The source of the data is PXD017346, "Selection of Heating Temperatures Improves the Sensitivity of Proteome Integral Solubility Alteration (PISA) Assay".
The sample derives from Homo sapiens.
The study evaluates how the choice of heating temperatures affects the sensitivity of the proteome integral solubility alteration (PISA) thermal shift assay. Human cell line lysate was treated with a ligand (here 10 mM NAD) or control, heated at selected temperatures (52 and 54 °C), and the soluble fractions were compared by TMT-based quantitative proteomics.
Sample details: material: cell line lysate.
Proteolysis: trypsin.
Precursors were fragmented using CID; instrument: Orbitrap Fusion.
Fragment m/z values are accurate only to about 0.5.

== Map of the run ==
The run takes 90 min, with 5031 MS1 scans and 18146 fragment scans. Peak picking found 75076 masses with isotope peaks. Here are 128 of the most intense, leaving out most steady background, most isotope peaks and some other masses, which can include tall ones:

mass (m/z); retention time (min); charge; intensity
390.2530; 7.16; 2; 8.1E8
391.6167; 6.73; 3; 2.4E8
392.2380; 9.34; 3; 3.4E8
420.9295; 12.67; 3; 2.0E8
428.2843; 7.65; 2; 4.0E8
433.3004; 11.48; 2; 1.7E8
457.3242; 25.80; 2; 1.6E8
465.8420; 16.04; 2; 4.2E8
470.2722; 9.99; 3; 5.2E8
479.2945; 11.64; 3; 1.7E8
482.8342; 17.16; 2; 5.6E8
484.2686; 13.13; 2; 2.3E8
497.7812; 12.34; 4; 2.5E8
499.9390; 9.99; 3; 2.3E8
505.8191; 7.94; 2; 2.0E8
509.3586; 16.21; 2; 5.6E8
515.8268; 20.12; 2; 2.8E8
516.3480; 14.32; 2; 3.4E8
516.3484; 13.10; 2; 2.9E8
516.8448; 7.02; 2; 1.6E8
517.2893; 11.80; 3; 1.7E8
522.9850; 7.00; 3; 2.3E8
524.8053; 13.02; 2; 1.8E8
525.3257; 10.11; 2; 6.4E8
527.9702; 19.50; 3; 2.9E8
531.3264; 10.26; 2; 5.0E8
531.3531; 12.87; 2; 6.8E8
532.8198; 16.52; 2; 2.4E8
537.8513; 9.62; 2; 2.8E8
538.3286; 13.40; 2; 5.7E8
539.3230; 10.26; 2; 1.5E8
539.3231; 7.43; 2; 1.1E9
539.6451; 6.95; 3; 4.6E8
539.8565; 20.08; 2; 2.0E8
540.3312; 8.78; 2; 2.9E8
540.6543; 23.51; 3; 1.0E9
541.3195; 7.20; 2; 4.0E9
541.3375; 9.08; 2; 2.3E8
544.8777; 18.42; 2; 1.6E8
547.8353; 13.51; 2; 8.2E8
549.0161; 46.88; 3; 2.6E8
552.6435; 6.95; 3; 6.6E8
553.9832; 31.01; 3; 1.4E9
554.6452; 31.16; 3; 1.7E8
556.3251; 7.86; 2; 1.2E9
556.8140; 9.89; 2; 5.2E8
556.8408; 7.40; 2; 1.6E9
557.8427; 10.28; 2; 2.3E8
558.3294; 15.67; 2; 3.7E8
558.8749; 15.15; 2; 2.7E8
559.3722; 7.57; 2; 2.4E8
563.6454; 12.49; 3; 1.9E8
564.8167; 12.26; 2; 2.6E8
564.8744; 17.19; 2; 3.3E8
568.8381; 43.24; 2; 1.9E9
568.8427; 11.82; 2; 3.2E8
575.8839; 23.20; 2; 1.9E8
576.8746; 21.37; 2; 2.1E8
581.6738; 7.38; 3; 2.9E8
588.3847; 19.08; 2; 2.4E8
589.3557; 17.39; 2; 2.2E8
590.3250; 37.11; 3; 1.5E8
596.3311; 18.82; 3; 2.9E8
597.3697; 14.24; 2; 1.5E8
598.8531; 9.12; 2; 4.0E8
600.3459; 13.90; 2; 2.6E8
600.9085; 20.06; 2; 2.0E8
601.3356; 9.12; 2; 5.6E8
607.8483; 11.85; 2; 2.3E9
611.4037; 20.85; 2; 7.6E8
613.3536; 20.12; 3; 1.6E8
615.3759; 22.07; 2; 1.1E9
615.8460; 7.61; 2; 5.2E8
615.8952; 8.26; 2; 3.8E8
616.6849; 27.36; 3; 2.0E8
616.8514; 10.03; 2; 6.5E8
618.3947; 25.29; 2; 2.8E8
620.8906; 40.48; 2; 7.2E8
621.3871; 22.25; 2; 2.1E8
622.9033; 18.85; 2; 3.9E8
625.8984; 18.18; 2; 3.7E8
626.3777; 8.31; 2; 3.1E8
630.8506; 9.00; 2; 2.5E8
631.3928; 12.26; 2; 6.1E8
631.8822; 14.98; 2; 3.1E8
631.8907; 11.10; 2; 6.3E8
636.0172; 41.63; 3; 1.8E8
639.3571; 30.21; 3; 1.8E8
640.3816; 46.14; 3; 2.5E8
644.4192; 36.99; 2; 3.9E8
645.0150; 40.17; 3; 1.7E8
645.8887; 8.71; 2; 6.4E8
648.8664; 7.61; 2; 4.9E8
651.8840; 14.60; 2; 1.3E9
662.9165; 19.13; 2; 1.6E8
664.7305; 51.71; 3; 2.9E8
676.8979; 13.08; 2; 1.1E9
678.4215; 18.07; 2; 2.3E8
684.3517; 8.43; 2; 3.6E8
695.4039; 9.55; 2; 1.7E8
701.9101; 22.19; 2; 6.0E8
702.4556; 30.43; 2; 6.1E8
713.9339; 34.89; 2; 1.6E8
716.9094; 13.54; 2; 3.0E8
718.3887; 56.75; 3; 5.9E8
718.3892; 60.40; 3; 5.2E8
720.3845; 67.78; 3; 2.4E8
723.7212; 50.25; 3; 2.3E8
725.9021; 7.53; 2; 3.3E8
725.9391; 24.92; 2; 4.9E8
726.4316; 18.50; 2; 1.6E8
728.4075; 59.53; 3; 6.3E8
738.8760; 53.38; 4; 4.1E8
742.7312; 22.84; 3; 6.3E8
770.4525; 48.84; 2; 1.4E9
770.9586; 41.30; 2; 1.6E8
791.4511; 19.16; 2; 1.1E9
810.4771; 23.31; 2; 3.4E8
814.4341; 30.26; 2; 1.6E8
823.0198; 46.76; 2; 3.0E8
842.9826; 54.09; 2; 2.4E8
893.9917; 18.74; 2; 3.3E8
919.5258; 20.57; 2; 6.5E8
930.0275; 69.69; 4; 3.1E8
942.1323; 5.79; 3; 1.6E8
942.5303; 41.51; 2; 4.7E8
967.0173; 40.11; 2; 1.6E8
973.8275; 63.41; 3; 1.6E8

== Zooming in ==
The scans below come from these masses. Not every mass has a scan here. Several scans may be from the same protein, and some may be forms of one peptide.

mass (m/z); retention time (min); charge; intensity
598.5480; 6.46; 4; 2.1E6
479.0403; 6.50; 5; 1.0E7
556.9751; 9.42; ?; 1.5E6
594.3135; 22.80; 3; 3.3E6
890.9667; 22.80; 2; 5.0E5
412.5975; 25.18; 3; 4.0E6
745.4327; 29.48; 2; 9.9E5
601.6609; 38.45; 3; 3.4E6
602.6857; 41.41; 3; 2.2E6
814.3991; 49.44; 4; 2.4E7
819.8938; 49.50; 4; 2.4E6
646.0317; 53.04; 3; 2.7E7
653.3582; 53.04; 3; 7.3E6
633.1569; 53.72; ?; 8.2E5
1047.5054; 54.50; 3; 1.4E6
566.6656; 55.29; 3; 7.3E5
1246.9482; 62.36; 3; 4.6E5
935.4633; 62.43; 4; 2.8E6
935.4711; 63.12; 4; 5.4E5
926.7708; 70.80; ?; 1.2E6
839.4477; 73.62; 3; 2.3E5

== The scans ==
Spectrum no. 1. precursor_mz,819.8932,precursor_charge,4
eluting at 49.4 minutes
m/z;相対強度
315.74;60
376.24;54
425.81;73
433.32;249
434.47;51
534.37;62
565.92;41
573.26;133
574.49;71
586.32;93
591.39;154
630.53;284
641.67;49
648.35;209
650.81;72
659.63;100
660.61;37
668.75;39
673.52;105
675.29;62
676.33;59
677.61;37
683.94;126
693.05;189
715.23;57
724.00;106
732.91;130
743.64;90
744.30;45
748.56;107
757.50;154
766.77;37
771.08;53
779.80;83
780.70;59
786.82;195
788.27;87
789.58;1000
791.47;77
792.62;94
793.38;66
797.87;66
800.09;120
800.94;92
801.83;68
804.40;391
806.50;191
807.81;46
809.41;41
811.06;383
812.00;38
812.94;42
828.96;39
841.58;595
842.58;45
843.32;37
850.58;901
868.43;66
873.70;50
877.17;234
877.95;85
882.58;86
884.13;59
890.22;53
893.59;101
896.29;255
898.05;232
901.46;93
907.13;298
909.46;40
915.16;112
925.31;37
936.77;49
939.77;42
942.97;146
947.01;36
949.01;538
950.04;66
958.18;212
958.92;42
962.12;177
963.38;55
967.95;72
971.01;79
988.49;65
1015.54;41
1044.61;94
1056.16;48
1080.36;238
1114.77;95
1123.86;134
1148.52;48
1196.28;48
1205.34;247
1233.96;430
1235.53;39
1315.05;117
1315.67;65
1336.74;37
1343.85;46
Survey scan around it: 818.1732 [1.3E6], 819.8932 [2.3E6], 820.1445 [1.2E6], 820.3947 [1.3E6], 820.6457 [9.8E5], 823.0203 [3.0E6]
Candidate: no reliable match

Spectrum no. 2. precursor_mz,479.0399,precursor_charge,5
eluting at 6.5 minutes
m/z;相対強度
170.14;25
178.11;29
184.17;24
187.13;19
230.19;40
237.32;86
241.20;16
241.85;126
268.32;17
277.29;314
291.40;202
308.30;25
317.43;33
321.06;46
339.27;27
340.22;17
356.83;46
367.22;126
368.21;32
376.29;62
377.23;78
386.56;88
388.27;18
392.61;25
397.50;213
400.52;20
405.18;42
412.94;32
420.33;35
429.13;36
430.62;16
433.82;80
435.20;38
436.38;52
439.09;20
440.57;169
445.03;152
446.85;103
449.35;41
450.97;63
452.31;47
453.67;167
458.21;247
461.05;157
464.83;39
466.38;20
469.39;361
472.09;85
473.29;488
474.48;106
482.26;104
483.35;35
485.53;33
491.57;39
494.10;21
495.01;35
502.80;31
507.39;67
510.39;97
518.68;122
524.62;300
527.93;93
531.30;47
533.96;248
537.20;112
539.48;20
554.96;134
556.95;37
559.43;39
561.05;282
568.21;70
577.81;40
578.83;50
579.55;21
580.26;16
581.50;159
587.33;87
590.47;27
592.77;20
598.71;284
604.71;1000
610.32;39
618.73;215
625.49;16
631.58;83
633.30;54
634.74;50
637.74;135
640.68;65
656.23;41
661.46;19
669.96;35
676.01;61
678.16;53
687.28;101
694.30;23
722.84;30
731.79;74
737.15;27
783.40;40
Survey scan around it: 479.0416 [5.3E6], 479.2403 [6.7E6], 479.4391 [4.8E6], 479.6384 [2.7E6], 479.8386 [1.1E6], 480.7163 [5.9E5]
Candidate: (+229.16)-HDVMAHVHTFGHC(+57.02)C(+57.02)PK(+229.16) (confidence 99%)
From: Adenylosuccinate lyase (ADSL, P30566)
Peak identities: 376.29 is y1, 473.29 is y2, 237.32 is y2(2+), 633.30 is y3, 618.73 is y8(2+), 687.28 is y9(2+), 537.20 is y11(3+), 604.71 is y13(3+), 367.22 is b1, 482.26 is b2, 241.85 is b2(2+), 581.50 is b3, 291.40 is b3(2+), 783.40 is b5, 461.05 is b6(2+), 510.39 is b7(2+), 469.39 is b10(3+), 339.27 is a1, 368.21 is b1 13C, 474.48 is y2 13C, 483.35 is b2 13C

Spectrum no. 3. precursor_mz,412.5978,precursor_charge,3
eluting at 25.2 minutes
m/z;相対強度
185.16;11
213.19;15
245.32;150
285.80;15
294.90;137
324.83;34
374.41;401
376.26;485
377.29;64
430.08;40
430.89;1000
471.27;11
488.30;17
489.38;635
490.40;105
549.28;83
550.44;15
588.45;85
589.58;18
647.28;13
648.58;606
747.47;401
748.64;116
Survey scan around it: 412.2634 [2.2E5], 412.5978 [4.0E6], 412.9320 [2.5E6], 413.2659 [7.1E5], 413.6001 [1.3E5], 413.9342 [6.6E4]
Candidate: (+229.16)-M(+15.99)IVGTLK(+229.16) (confidence 99%)
From: U6 snRNA-associated Sm-like protein LSm8 (LSM8, O95777)
Peak identities: 376.26 is y1, 489.38 is y2, 245.32 is y2(2+), 747.47 is b5, 748.64 is b5 13C

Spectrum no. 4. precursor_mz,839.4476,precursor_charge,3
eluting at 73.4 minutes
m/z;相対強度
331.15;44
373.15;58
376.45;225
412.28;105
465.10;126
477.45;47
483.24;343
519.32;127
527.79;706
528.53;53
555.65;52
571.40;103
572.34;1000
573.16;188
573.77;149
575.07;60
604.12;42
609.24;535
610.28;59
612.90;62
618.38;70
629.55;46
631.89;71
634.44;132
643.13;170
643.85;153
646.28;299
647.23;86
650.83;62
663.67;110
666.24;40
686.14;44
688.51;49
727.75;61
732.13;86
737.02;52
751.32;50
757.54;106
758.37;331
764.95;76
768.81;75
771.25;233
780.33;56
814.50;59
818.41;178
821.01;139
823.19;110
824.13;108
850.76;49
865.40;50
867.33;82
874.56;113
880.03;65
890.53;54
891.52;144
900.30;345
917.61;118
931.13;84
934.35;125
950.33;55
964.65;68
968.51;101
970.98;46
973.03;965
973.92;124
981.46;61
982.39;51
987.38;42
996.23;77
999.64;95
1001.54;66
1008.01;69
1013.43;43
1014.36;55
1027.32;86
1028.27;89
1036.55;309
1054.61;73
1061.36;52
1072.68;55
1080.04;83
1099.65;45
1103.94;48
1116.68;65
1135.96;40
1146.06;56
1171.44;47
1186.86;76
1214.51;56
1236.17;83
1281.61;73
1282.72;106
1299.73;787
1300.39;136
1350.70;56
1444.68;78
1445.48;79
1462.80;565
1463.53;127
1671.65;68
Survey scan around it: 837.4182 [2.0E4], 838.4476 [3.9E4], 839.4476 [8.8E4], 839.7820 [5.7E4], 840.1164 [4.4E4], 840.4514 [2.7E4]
Candidate: DGTVLC(+57.02)ELINALYPEGQAPVK(+229.16) (confidence 99%)
From: Transgelin-2 (TAGLN2, P37802)
Peak identities: 376.45 is y1, 572.34 is y3, 1054.61 is y8, 527.79 is y8(2+), 609.24 is y9(2+), 758.37 is y12(2+), 1072.68 is y17(2+), 373.15 is b4, 646.28 is b6, 1001.54 is b9, 1299.73 is b12, 1462.80 is b13, 732.13 is b13(2+), 973.03 is b18(2+), 1036.55 is y8-18, 573.16 is y3 13C, 647.23 is b6 13C

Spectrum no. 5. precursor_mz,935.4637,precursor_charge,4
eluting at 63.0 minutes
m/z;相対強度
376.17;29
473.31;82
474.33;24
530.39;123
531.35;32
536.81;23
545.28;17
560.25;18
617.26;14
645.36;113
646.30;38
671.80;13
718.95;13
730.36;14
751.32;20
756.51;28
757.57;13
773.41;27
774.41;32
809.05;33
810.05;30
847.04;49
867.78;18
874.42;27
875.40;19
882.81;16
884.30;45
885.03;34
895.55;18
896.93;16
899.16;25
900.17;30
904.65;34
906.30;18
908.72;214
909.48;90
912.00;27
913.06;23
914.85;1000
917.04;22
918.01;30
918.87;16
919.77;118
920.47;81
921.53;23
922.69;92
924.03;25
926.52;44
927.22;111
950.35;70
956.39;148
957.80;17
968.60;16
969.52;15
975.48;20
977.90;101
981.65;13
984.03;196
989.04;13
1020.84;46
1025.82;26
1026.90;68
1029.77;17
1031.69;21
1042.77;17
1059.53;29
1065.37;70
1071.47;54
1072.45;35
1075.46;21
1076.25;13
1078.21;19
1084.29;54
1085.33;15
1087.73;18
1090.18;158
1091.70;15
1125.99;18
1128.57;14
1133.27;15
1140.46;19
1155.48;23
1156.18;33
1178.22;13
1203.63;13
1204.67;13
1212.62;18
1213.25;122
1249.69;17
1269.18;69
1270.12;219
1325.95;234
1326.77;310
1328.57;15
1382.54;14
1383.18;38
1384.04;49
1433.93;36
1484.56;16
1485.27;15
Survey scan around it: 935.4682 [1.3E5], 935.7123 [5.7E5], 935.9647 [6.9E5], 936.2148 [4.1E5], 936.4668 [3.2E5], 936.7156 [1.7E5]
Candidate: (+229.16)-ATFAGVQTEDWGQFMHIC(+57.02)DIINTTQDGPK(+229.16) (confidence 99%)
From: Isoform 2 of TOM1-like protein 1 (TOM1L1, O75674-2) (or a close relative)
Peak identities: 376.17 is y1, 473.31 is y2, 530.39 is y3, 645.36 is y4, 773.41 is y5, 874.42 is y6, 975.48 is y7, 904.65 is b7, 1269.18 is b20(2+), 1325.95 is b21(2+), 1071.47 is y8-18, 977.90 is y15-18(2+) or y15-17(2+), 474.33 is y2 13C, 646.30 is y4 13C, 875.40 is y6 13C, 1072.45 is y8-18 13C

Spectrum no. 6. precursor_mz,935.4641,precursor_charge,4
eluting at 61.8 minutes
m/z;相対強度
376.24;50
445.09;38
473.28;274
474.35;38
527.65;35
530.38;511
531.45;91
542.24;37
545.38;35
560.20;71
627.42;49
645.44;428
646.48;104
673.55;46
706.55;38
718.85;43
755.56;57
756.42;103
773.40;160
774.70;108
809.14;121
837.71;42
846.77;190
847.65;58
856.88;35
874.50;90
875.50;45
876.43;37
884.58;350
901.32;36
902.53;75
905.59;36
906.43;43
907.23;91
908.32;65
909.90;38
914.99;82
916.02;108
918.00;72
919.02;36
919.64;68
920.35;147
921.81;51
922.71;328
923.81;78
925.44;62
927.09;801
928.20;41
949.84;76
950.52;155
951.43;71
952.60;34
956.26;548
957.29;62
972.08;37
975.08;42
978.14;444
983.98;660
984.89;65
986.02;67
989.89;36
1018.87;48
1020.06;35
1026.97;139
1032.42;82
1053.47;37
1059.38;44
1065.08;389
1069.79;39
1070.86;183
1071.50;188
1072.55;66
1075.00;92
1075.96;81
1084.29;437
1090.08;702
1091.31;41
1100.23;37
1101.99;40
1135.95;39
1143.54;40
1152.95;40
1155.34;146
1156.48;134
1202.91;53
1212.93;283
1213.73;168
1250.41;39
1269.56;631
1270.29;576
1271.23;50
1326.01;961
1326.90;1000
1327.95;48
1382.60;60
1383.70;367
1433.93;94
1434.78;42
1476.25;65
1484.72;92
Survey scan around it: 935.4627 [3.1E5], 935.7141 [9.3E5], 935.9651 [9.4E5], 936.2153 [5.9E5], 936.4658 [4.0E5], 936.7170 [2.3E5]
The same precursor as scan 5. The peaks in common include that scan's b20(2+), b21(2+), y1, y2, y3, y4, y5 and y6.
Candidate: (+229.16)-ATFAGVQTEDWGQFMHIC(+57.02)DIINTTQDGPK(+229.16) (confidence 99%)
From: Isoform 2 of TOM1-like protein 1 (TOM1L1, O75674-2) (or a close relative)
Peak identities: 376.24 is y1, 473.28 is y2, 530.38 is y3, 645.44 is y4, 773.40 is y5, 874.50 is y6, 884.58 is b14(2+), 1075.00 is b17(2+), 1155.34 is b18(2+), 1212.93 is b19(2+), 1269.56 is b20(2+), 1326.01 is b21(2+), 627.42 is y4-18, 756.42 is y5-17, 1071.50 is y8-18, 474.35 is y2 13C, 531.45 is y3 13C, 646.48 is y4 13C

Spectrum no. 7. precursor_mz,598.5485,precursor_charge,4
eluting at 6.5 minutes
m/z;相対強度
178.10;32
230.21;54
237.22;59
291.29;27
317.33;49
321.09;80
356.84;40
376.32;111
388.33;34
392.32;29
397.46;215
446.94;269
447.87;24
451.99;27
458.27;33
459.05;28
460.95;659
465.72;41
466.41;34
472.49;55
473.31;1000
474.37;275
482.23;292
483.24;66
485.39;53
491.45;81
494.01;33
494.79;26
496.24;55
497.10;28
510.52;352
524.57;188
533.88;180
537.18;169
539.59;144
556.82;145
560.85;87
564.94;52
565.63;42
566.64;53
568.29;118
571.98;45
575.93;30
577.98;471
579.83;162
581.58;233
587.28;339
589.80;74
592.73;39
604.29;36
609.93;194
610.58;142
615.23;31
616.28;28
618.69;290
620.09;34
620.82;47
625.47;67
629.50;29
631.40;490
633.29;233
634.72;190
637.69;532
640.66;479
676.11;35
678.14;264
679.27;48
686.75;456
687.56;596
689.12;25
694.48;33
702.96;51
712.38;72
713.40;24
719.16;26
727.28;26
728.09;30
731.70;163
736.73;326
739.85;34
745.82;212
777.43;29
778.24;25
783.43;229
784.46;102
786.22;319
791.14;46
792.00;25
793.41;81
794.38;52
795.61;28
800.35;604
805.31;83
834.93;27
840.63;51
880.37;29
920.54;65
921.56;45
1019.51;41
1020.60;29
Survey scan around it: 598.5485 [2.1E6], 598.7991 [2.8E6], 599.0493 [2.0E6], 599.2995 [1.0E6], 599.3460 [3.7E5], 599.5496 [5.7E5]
The same neutral mass as scan 2, in a different charge state and at about the same time. The peaks in common include that scan's b5, b6(2+), b7(2+), y1, y2, y3, y8(2+) and y11(3+).
Candidate: (+229.16)-HDVMAHVHTFGHC(+57.02)C(+57.02)PK(+229.16) (confidence 99%)
From: Adenylosuccinate lyase (ADSL, P30566)
Peak identities: 376.32 is y1, 473.31 is y2, 633.29 is y3, 793.41 is y4, 397.46 is y4(2+), 618.69 is y8(2+), 686.75 is y9(2+), 736.73 is y10(2+), 491.45 is y10(3+), 805.31 is y11(2+), 537.18 is y11(3+), 560.85 is y12(3+), 637.69 is y14(3+), 482.23 is b2, 712.38 is b4, 783.43 is b5, 920.54 is b6, 460.95 is b6(2+), 1019.51 is b7, 510.52 is b7(2+), 731.70 is b11(2+), 800.35 is b12(2+), 533.88 is b12(3+), 587.28 is b13(3+), 640.66 is b14(3+), 474.37 is y2 13C, 483.24 is b2 13C, 713.40 is b4 13C, 784.46 is b5 13C, 794.38 is y4 13C, 921.56 is b6 13C, 1020.60 is b7 13C

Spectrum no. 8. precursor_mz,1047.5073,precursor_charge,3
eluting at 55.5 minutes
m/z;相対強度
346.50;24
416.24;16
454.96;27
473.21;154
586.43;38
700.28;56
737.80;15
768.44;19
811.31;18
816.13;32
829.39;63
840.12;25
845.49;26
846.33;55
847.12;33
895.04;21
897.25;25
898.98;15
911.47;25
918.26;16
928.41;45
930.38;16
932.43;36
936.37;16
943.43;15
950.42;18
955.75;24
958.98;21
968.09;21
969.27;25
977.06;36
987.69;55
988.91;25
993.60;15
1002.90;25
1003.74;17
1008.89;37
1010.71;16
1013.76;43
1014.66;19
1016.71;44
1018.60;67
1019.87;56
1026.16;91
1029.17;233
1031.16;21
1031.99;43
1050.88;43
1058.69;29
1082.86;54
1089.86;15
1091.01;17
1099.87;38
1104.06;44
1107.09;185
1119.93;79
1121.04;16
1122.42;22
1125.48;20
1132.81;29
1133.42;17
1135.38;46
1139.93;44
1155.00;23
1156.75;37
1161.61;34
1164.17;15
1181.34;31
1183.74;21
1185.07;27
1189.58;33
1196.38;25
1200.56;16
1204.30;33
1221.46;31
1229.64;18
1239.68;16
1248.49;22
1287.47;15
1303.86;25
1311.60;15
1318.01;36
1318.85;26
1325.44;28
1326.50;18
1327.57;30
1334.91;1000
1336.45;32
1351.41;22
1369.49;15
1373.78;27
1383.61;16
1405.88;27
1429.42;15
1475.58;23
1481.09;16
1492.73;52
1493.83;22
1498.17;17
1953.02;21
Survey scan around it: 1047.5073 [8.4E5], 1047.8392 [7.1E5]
Candidate: (+229.16)-DANDNSPVFESSPYEAFIVENLPGGSR (confidence 99%)
From: Protocadherin Fat 1 (FAT1, Q14517)
Peak identities: 473.21 is y5, 586.43 is y6, 700.28 is y7, 829.39 is y8, 928.41 is y9, 1248.49 is y23(2+), 416.24 is b2, 846.33 is b6, 943.43 is b7, 1189.58 is b9, 1492.73 is b12, 1107.09 is b18(2+), 1334.91 is b22(2+), 911.47 is y9-17, 1475.58 is b12-17, 932.43 is b15-18(2+), 1493.83 is b12 13C

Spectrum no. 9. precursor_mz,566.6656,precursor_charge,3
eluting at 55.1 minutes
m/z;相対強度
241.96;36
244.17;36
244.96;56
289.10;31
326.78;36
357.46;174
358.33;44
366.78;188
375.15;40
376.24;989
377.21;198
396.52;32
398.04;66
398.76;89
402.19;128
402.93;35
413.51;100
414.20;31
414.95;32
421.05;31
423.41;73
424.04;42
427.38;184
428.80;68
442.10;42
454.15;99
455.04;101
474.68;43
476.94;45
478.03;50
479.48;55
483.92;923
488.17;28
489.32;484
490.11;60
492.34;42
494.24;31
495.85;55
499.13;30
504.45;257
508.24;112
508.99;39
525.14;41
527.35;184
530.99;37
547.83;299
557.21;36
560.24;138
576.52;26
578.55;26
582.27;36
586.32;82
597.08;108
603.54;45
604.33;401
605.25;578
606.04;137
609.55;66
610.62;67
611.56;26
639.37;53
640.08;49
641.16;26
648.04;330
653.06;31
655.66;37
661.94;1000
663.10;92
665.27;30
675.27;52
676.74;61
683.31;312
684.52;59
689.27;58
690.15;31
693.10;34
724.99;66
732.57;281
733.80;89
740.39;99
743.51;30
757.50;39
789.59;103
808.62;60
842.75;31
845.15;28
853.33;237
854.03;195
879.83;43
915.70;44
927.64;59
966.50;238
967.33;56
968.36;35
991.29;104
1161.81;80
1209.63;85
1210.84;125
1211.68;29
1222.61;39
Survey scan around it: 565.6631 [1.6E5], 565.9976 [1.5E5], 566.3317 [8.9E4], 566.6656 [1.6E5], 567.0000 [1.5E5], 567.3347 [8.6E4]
Candidate: C(+57.02)QLPALGLLQDIK(+229.16) (confidence 99%)
From: E3 ubiquitin-protein ligase TRIM11 (TRIM11, Q96F44)
Peak identities: 376.24 is y1, 489.32 is y2, 604.33 is y3, 366.78 is y4(2+), 508.24 is y7(2+), 289.10 is b2, 402.19 is b3, 499.13 is b4, 683.31 is b6, 740.39 is b7, 853.33 is b8, 427.38 is b8(2+), 966.50 is b9, 483.92 is b9(2+), 547.83 is b10(2+), 1209.63 is b11, 605.25 is b11(2+), 661.94 is b12(2+), 586.32 is y3-18, 665.27 is b6-18, 377.21 is y1 13C, 967.33 is b9 13C

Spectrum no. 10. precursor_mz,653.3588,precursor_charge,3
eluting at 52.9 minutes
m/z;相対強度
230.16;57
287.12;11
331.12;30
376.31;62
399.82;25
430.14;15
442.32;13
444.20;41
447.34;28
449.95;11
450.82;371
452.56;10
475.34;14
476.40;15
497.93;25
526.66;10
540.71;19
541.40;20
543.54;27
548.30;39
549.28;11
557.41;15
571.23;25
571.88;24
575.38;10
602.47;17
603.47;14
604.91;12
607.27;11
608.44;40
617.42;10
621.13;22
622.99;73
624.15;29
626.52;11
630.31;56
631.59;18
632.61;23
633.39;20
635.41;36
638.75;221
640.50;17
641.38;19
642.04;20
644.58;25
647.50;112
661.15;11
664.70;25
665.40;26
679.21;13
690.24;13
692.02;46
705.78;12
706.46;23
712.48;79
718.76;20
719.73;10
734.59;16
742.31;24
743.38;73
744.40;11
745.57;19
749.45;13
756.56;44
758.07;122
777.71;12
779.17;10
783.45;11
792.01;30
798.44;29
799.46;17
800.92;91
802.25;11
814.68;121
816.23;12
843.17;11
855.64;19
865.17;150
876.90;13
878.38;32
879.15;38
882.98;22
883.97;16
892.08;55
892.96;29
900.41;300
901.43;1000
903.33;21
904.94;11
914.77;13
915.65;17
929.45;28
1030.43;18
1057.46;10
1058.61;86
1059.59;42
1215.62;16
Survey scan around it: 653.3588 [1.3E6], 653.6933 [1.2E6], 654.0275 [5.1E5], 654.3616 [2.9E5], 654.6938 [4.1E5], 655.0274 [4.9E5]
Candidate: (+229.16)-TLWIWEC(+57.02)GITAK(+229.16), carrying a sodium ion in place of a proton (+21.982 Da) at an undetermined site (confidence 40%)
From: Ribonuclease inhibitor (RNH1, P13489), if the peptide is right
Peak identities: 376.31 is y1, 447.34 is y2, 548.30 is y3, 878.38 is y6, 608.44 is y8(2+), 664.70 is y9(2+), 758.07 is y10(2+), 814.68 is y11(2+), 331.12 is b1, 444.20 is b2, 630.31 is b3, 743.38 is b4, 929.45 is b5, 756.56 is b10(2+), 792.01 is b11(2+), 901.43 is a5, 647.50 is parent-18(3+), 549.28 is y3 13C, 744.40 is b4 13C

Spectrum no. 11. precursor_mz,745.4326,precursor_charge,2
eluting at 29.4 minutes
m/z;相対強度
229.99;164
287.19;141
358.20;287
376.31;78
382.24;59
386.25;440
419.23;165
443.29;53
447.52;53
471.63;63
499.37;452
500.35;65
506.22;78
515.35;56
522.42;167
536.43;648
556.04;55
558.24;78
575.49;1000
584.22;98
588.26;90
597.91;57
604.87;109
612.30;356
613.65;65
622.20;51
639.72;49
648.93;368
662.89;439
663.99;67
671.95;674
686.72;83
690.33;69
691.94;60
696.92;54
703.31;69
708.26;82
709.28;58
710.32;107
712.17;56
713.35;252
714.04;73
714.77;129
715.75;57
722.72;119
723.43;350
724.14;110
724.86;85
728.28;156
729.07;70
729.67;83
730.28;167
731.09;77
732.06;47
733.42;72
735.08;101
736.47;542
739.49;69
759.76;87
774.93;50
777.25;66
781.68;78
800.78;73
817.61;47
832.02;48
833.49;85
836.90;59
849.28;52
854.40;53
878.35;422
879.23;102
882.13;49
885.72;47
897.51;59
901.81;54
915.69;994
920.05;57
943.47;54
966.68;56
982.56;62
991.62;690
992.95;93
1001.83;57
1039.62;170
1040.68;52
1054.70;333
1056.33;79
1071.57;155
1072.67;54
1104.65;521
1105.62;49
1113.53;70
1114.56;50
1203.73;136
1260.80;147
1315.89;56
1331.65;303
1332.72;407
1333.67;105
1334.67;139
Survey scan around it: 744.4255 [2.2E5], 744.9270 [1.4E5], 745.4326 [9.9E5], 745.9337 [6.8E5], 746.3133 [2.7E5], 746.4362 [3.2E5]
Candidate: (+229.16)-GVILTSDRPGVF (confidence 99%)
From: Enoyl-CoA delta isomerase 1, mitochondrial (ECI1, P42126)
Peak identities: 419.23 is y4, 575.49 is y5, 690.33 is y6, 878.35 is y8, 991.62 is y9, 1104.65 is y10, 1203.73 is y11, 287.19 is b1, 386.25 is b2, 499.37 is b3, 612.30 is b4, 713.35 is b5, 915.69 is b7, 1071.57 is b8, 536.43 is b8(2+), 662.89 is b11(2+), 558.24 is y5-17, 897.51 is b7-18, 358.20 is a2, 736.47 is parent-18(2+), 500.35 is b3 13C, 879.23 is y8 13C, 1072.67 is b8 13C, 1105.62 is y10 13C

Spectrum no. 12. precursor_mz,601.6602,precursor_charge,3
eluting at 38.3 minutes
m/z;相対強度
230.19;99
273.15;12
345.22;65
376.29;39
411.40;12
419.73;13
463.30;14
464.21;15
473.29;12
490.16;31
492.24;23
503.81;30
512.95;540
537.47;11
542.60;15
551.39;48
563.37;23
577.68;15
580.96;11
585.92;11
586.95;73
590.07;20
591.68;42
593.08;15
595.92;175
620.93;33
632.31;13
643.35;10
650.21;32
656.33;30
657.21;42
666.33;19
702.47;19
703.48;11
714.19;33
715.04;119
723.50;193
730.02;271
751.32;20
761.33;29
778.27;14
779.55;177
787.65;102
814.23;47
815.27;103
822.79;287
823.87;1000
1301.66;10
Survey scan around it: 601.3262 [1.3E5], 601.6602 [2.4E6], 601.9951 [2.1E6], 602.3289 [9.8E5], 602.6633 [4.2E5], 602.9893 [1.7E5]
Candidate: no confident match

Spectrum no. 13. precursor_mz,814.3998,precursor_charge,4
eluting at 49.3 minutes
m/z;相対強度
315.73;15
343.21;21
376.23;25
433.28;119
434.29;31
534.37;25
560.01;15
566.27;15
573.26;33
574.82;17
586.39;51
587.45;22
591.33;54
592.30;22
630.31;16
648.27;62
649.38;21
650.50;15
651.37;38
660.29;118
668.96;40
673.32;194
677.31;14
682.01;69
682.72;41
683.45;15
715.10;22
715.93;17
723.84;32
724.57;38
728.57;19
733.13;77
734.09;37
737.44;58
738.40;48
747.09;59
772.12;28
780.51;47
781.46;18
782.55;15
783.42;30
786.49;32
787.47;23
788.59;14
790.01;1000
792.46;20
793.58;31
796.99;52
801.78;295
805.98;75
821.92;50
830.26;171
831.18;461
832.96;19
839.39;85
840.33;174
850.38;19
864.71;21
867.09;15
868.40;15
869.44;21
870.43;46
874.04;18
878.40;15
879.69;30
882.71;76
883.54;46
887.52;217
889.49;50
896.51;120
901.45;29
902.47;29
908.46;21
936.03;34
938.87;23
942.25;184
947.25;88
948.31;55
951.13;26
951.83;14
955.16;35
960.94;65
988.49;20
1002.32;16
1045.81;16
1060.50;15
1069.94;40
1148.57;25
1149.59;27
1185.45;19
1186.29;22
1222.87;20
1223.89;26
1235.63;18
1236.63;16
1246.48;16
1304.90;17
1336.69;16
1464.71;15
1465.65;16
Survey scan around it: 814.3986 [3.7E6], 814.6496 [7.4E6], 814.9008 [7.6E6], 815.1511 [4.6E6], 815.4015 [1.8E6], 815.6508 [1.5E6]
Candidate: (+229.16)-IGWSLDSC(+57.02)STQLGEEPFSYGYGGTGK(+229.16) (confidence 99%)
From: Heterogeneous nuclear ribonucleoprotein U-like protein 1 (HNRNPUL1, Q9BUJ2)
Peak identities: 376.23 is y1, 433.28 is y2, 534.37 is y3, 591.33 is y4, 648.27 is y5, 839.39 is y14(2+), 343.21 is b1, 586.39 is b3, 673.32 is b4, 786.49 is b5, 901.45 is b6, 988.49 is b7, 1148.57 is b8, 947.25 is b15(2+), 801.78 is y13-18(2+), 830.26 is y14-18(2+), 831.18 is y14-17(2+), 434.29 is y2 13C, 587.45 is b3 13C, 592.30 is y4 13C, 649.38 is y5 13C

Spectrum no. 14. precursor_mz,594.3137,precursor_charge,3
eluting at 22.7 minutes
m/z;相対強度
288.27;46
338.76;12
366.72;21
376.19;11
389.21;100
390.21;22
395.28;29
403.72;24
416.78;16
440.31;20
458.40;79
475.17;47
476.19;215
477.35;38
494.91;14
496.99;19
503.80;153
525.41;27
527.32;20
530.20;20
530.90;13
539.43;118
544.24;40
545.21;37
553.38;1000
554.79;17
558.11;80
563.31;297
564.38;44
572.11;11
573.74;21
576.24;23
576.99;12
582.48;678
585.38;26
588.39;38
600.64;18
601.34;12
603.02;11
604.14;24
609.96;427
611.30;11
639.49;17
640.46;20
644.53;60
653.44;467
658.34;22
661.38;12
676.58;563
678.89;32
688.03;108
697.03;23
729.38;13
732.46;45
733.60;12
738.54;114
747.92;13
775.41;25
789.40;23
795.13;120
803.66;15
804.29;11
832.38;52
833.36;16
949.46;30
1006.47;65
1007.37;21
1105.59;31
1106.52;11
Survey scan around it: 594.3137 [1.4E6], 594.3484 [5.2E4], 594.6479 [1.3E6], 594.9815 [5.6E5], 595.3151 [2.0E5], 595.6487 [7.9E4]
Candidate: (+229.16)-C(+57.02)LTGAGC(+57.02)GVLSSTLR (confidence 99%)
From: Ribonuclease inhibitor (RNH1, P13489)
Peak identities: 288.27 is y2, 389.21 is y3, 476.19 is y4, 563.31 is y5, 676.58 is y6, 775.41 is y7, 832.38 is y8, 525.41 is y10(2+), 732.46 is b5, 789.40 is b6, 949.46 is b7, 1006.47 is b8, 503.80 is b8(2+), 1105.59 is b9, 553.38 is b9(2+), 609.96 is b10(2+), 653.44 is b11(2+), 658.34 is y6-18, 738.54 is b13-18(2+), 795.13 is b14-18(2+), 576.24 is a3, 688.03 is b12-18(2+) or y14-17(2+), 477.35 is y4 13C, 564.38 is y5 13C, 733.60 is b5 13C, 833.36 is y8 13C, 1007.37 is b8 13C, 1106.52 is b9 13C

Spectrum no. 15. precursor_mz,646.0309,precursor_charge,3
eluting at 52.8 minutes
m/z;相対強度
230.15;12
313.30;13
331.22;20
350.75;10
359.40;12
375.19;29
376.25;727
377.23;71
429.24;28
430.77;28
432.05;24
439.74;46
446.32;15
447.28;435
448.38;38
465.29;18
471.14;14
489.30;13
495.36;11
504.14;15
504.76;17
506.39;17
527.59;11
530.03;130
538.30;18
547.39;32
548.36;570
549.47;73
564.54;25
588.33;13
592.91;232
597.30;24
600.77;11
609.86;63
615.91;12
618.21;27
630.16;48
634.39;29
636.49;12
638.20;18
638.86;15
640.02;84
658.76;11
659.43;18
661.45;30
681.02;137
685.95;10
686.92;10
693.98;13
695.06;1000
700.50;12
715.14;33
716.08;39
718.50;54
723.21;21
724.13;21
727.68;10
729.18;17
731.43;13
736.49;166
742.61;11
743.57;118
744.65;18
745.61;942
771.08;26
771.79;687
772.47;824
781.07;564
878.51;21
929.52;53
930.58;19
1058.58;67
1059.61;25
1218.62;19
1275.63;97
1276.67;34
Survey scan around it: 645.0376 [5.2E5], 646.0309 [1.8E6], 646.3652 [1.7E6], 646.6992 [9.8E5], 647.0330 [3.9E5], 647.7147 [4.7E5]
Candidate: (+229.16)-TLWIWEC(+57.02)GITAK(+229.16) (confidence 99%)
From: Ribonuclease inhibitor (RNH1, P13489)
Peak identities: 376.25 is y1, 447.28 is y2, 548.36 is y3, 661.45 is y4, 718.50 is y5, 878.51 is y6, 439.74 is y6(2+), 597.30 is y8(2+), 331.22 is b1, 743.57 is b4, 929.52 is b5, 1058.58 is b6, 530.03 is b6(2+), 1218.62 is b7, 609.86 is b7(2+), 1275.63 is b8, 695.06 is b9(2+), 745.61 is b10(2+), 781.07 is b11(2+), 429.24 is y2-18, 430.77 is y6-18(2+), 736.49 is b10-18(2+), 771.79 is b11-18(2+), 640.02 is parent-18(3+), 377.23 is y1 13C, 448.38 is y2 13C, 549.47 is y3 13C, 744.65 is b4 13C, 930.58 is b5 13C, 1059.61 is b6 13C, 1276.67 is b8 13C

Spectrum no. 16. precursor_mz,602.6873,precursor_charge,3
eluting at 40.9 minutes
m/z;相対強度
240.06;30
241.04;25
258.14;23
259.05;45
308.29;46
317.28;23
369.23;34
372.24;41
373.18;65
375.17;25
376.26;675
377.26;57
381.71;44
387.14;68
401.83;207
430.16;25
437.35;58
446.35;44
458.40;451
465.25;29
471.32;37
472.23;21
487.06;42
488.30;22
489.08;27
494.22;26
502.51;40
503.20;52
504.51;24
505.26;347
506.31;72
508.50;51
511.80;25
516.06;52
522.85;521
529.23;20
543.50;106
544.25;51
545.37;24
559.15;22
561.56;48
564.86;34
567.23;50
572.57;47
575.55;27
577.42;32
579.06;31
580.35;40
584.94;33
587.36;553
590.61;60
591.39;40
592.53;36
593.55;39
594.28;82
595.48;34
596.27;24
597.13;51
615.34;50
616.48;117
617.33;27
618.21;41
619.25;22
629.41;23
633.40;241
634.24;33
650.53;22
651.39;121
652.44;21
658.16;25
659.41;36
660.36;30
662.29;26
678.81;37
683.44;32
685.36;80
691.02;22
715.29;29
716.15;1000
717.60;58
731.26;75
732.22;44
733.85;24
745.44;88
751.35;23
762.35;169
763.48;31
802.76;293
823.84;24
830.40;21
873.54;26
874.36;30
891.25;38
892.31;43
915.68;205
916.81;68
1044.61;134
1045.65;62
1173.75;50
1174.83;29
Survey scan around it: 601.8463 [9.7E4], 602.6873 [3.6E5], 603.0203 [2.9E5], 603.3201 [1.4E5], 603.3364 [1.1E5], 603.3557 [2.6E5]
Candidate: (+229.16)-AAVFLALEEQEK(+229.16) (confidence 99%)
From: Centrosomal protein 43 (CEP43, O95684)
Peak identities: 376.26 is y1, 505.26 is y2, 633.40 is y3, 762.35 is y4, 372.24 is b2, 471.32 is b3, 401.83 is b6(2+), 915.68 is b7, 458.40 is b7(2+), 1044.61 is b8, 522.85 is b8(2+), 1173.75 is b9, 587.36 is b9(2+), 651.39 is b10(2+), 716.15 is b11(2+), 615.34 is y3-18, 745.44 is y4-17, 377.26 is y1 13C, 506.31 is y2 13C, 634.24 is y3 13C, 763.48 is y4 13C, 916.81 is b7 13C, 1045.65 is b8 13C, 1174.83 is b9 13C

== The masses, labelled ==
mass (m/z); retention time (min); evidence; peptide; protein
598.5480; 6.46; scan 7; (+229.16)-HDVMAHVHTFGHC(+57.02)C(+57.02)PK(+229.16); ADSL
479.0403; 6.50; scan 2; (+229.16)-HDVMAHVHTFGHC(+57.02)C(+57.02)PK(+229.16); ADSL
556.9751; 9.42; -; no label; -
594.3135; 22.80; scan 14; (+229.16)-C(+57.02)LTGAGC(+57.02)GVLSSTLR; RNH1
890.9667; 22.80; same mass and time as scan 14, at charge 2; (+229.16)-C(+57.02)LTGAGC(+57.02)GVLSSTLR; RNH1
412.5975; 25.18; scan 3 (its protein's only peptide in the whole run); (+229.16)-M(+15.99)IVGTLK(+229.16); LSM8 (rests on one peptide)
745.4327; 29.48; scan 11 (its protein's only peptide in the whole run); (+229.16)-GVILTSDRPGVF; ECI1 (rests on one peptide)
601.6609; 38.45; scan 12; no label; -
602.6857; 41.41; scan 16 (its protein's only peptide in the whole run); (+229.16)-AAVFLALEEQEK(+229.16); CEP43 (rests on one peptide)
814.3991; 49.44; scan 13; (+229.16)-IGWSLDSC(+57.02)STQLGEEPFSYGYGGTGK(+229.16); HNRNPUL1
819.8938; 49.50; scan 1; no label; -
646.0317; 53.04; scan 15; (+229.16)-TLWIWEC(+57.02)GITAK(+229.16); RNH1
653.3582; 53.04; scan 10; (+229.16)-TLWIWEC(+57.02)GITAK(+229.16) + a sodium ion in place of a proton (+21.982 Da) (site open) (only a guess); RNH1, if the peptide is right
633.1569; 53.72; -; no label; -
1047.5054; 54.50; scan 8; (+229.16)-DANDNSPVFESSPYEAFIVENLPGGSR; FAT1
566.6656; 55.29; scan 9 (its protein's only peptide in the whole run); C(+57.02)QLPALGLLQDIK(+229.16); TRIM11 (rests on one peptide)
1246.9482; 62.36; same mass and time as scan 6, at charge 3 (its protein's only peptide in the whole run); (+229.16)-ATFAGVQTEDWGQFMHIC(+57.02)DIINTTQDGPK(+229.16); TOM1L1 (or a close relative) (rests on one peptide)
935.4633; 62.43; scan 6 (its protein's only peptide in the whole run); (+229.16)-ATFAGVQTEDWGQFMHIC(+57.02)DIINTTQDGPK(+229.16); TOM1L1 (or a close relative) (rests on one peptide)
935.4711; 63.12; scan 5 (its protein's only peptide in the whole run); (+229.16)-ATFAGVQTEDWGQFMHIC(+57.02)DIINTTQDGPK(+229.16); TOM1L1 (or a close relative) (rests on one peptide)
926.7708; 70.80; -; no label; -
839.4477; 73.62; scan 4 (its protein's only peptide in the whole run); DGTVLC(+57.02)ELINALYPEGQAPVK(+229.16); TAGLN2 (rests on one peptide)

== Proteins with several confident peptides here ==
- Scans 14 and 15: 2 peptides of Ribonuclease inhibitor (RNH1, P13489). These scans cover residues 96-110 and 260-271 of its 461 residues. Scan 10 may belong here too.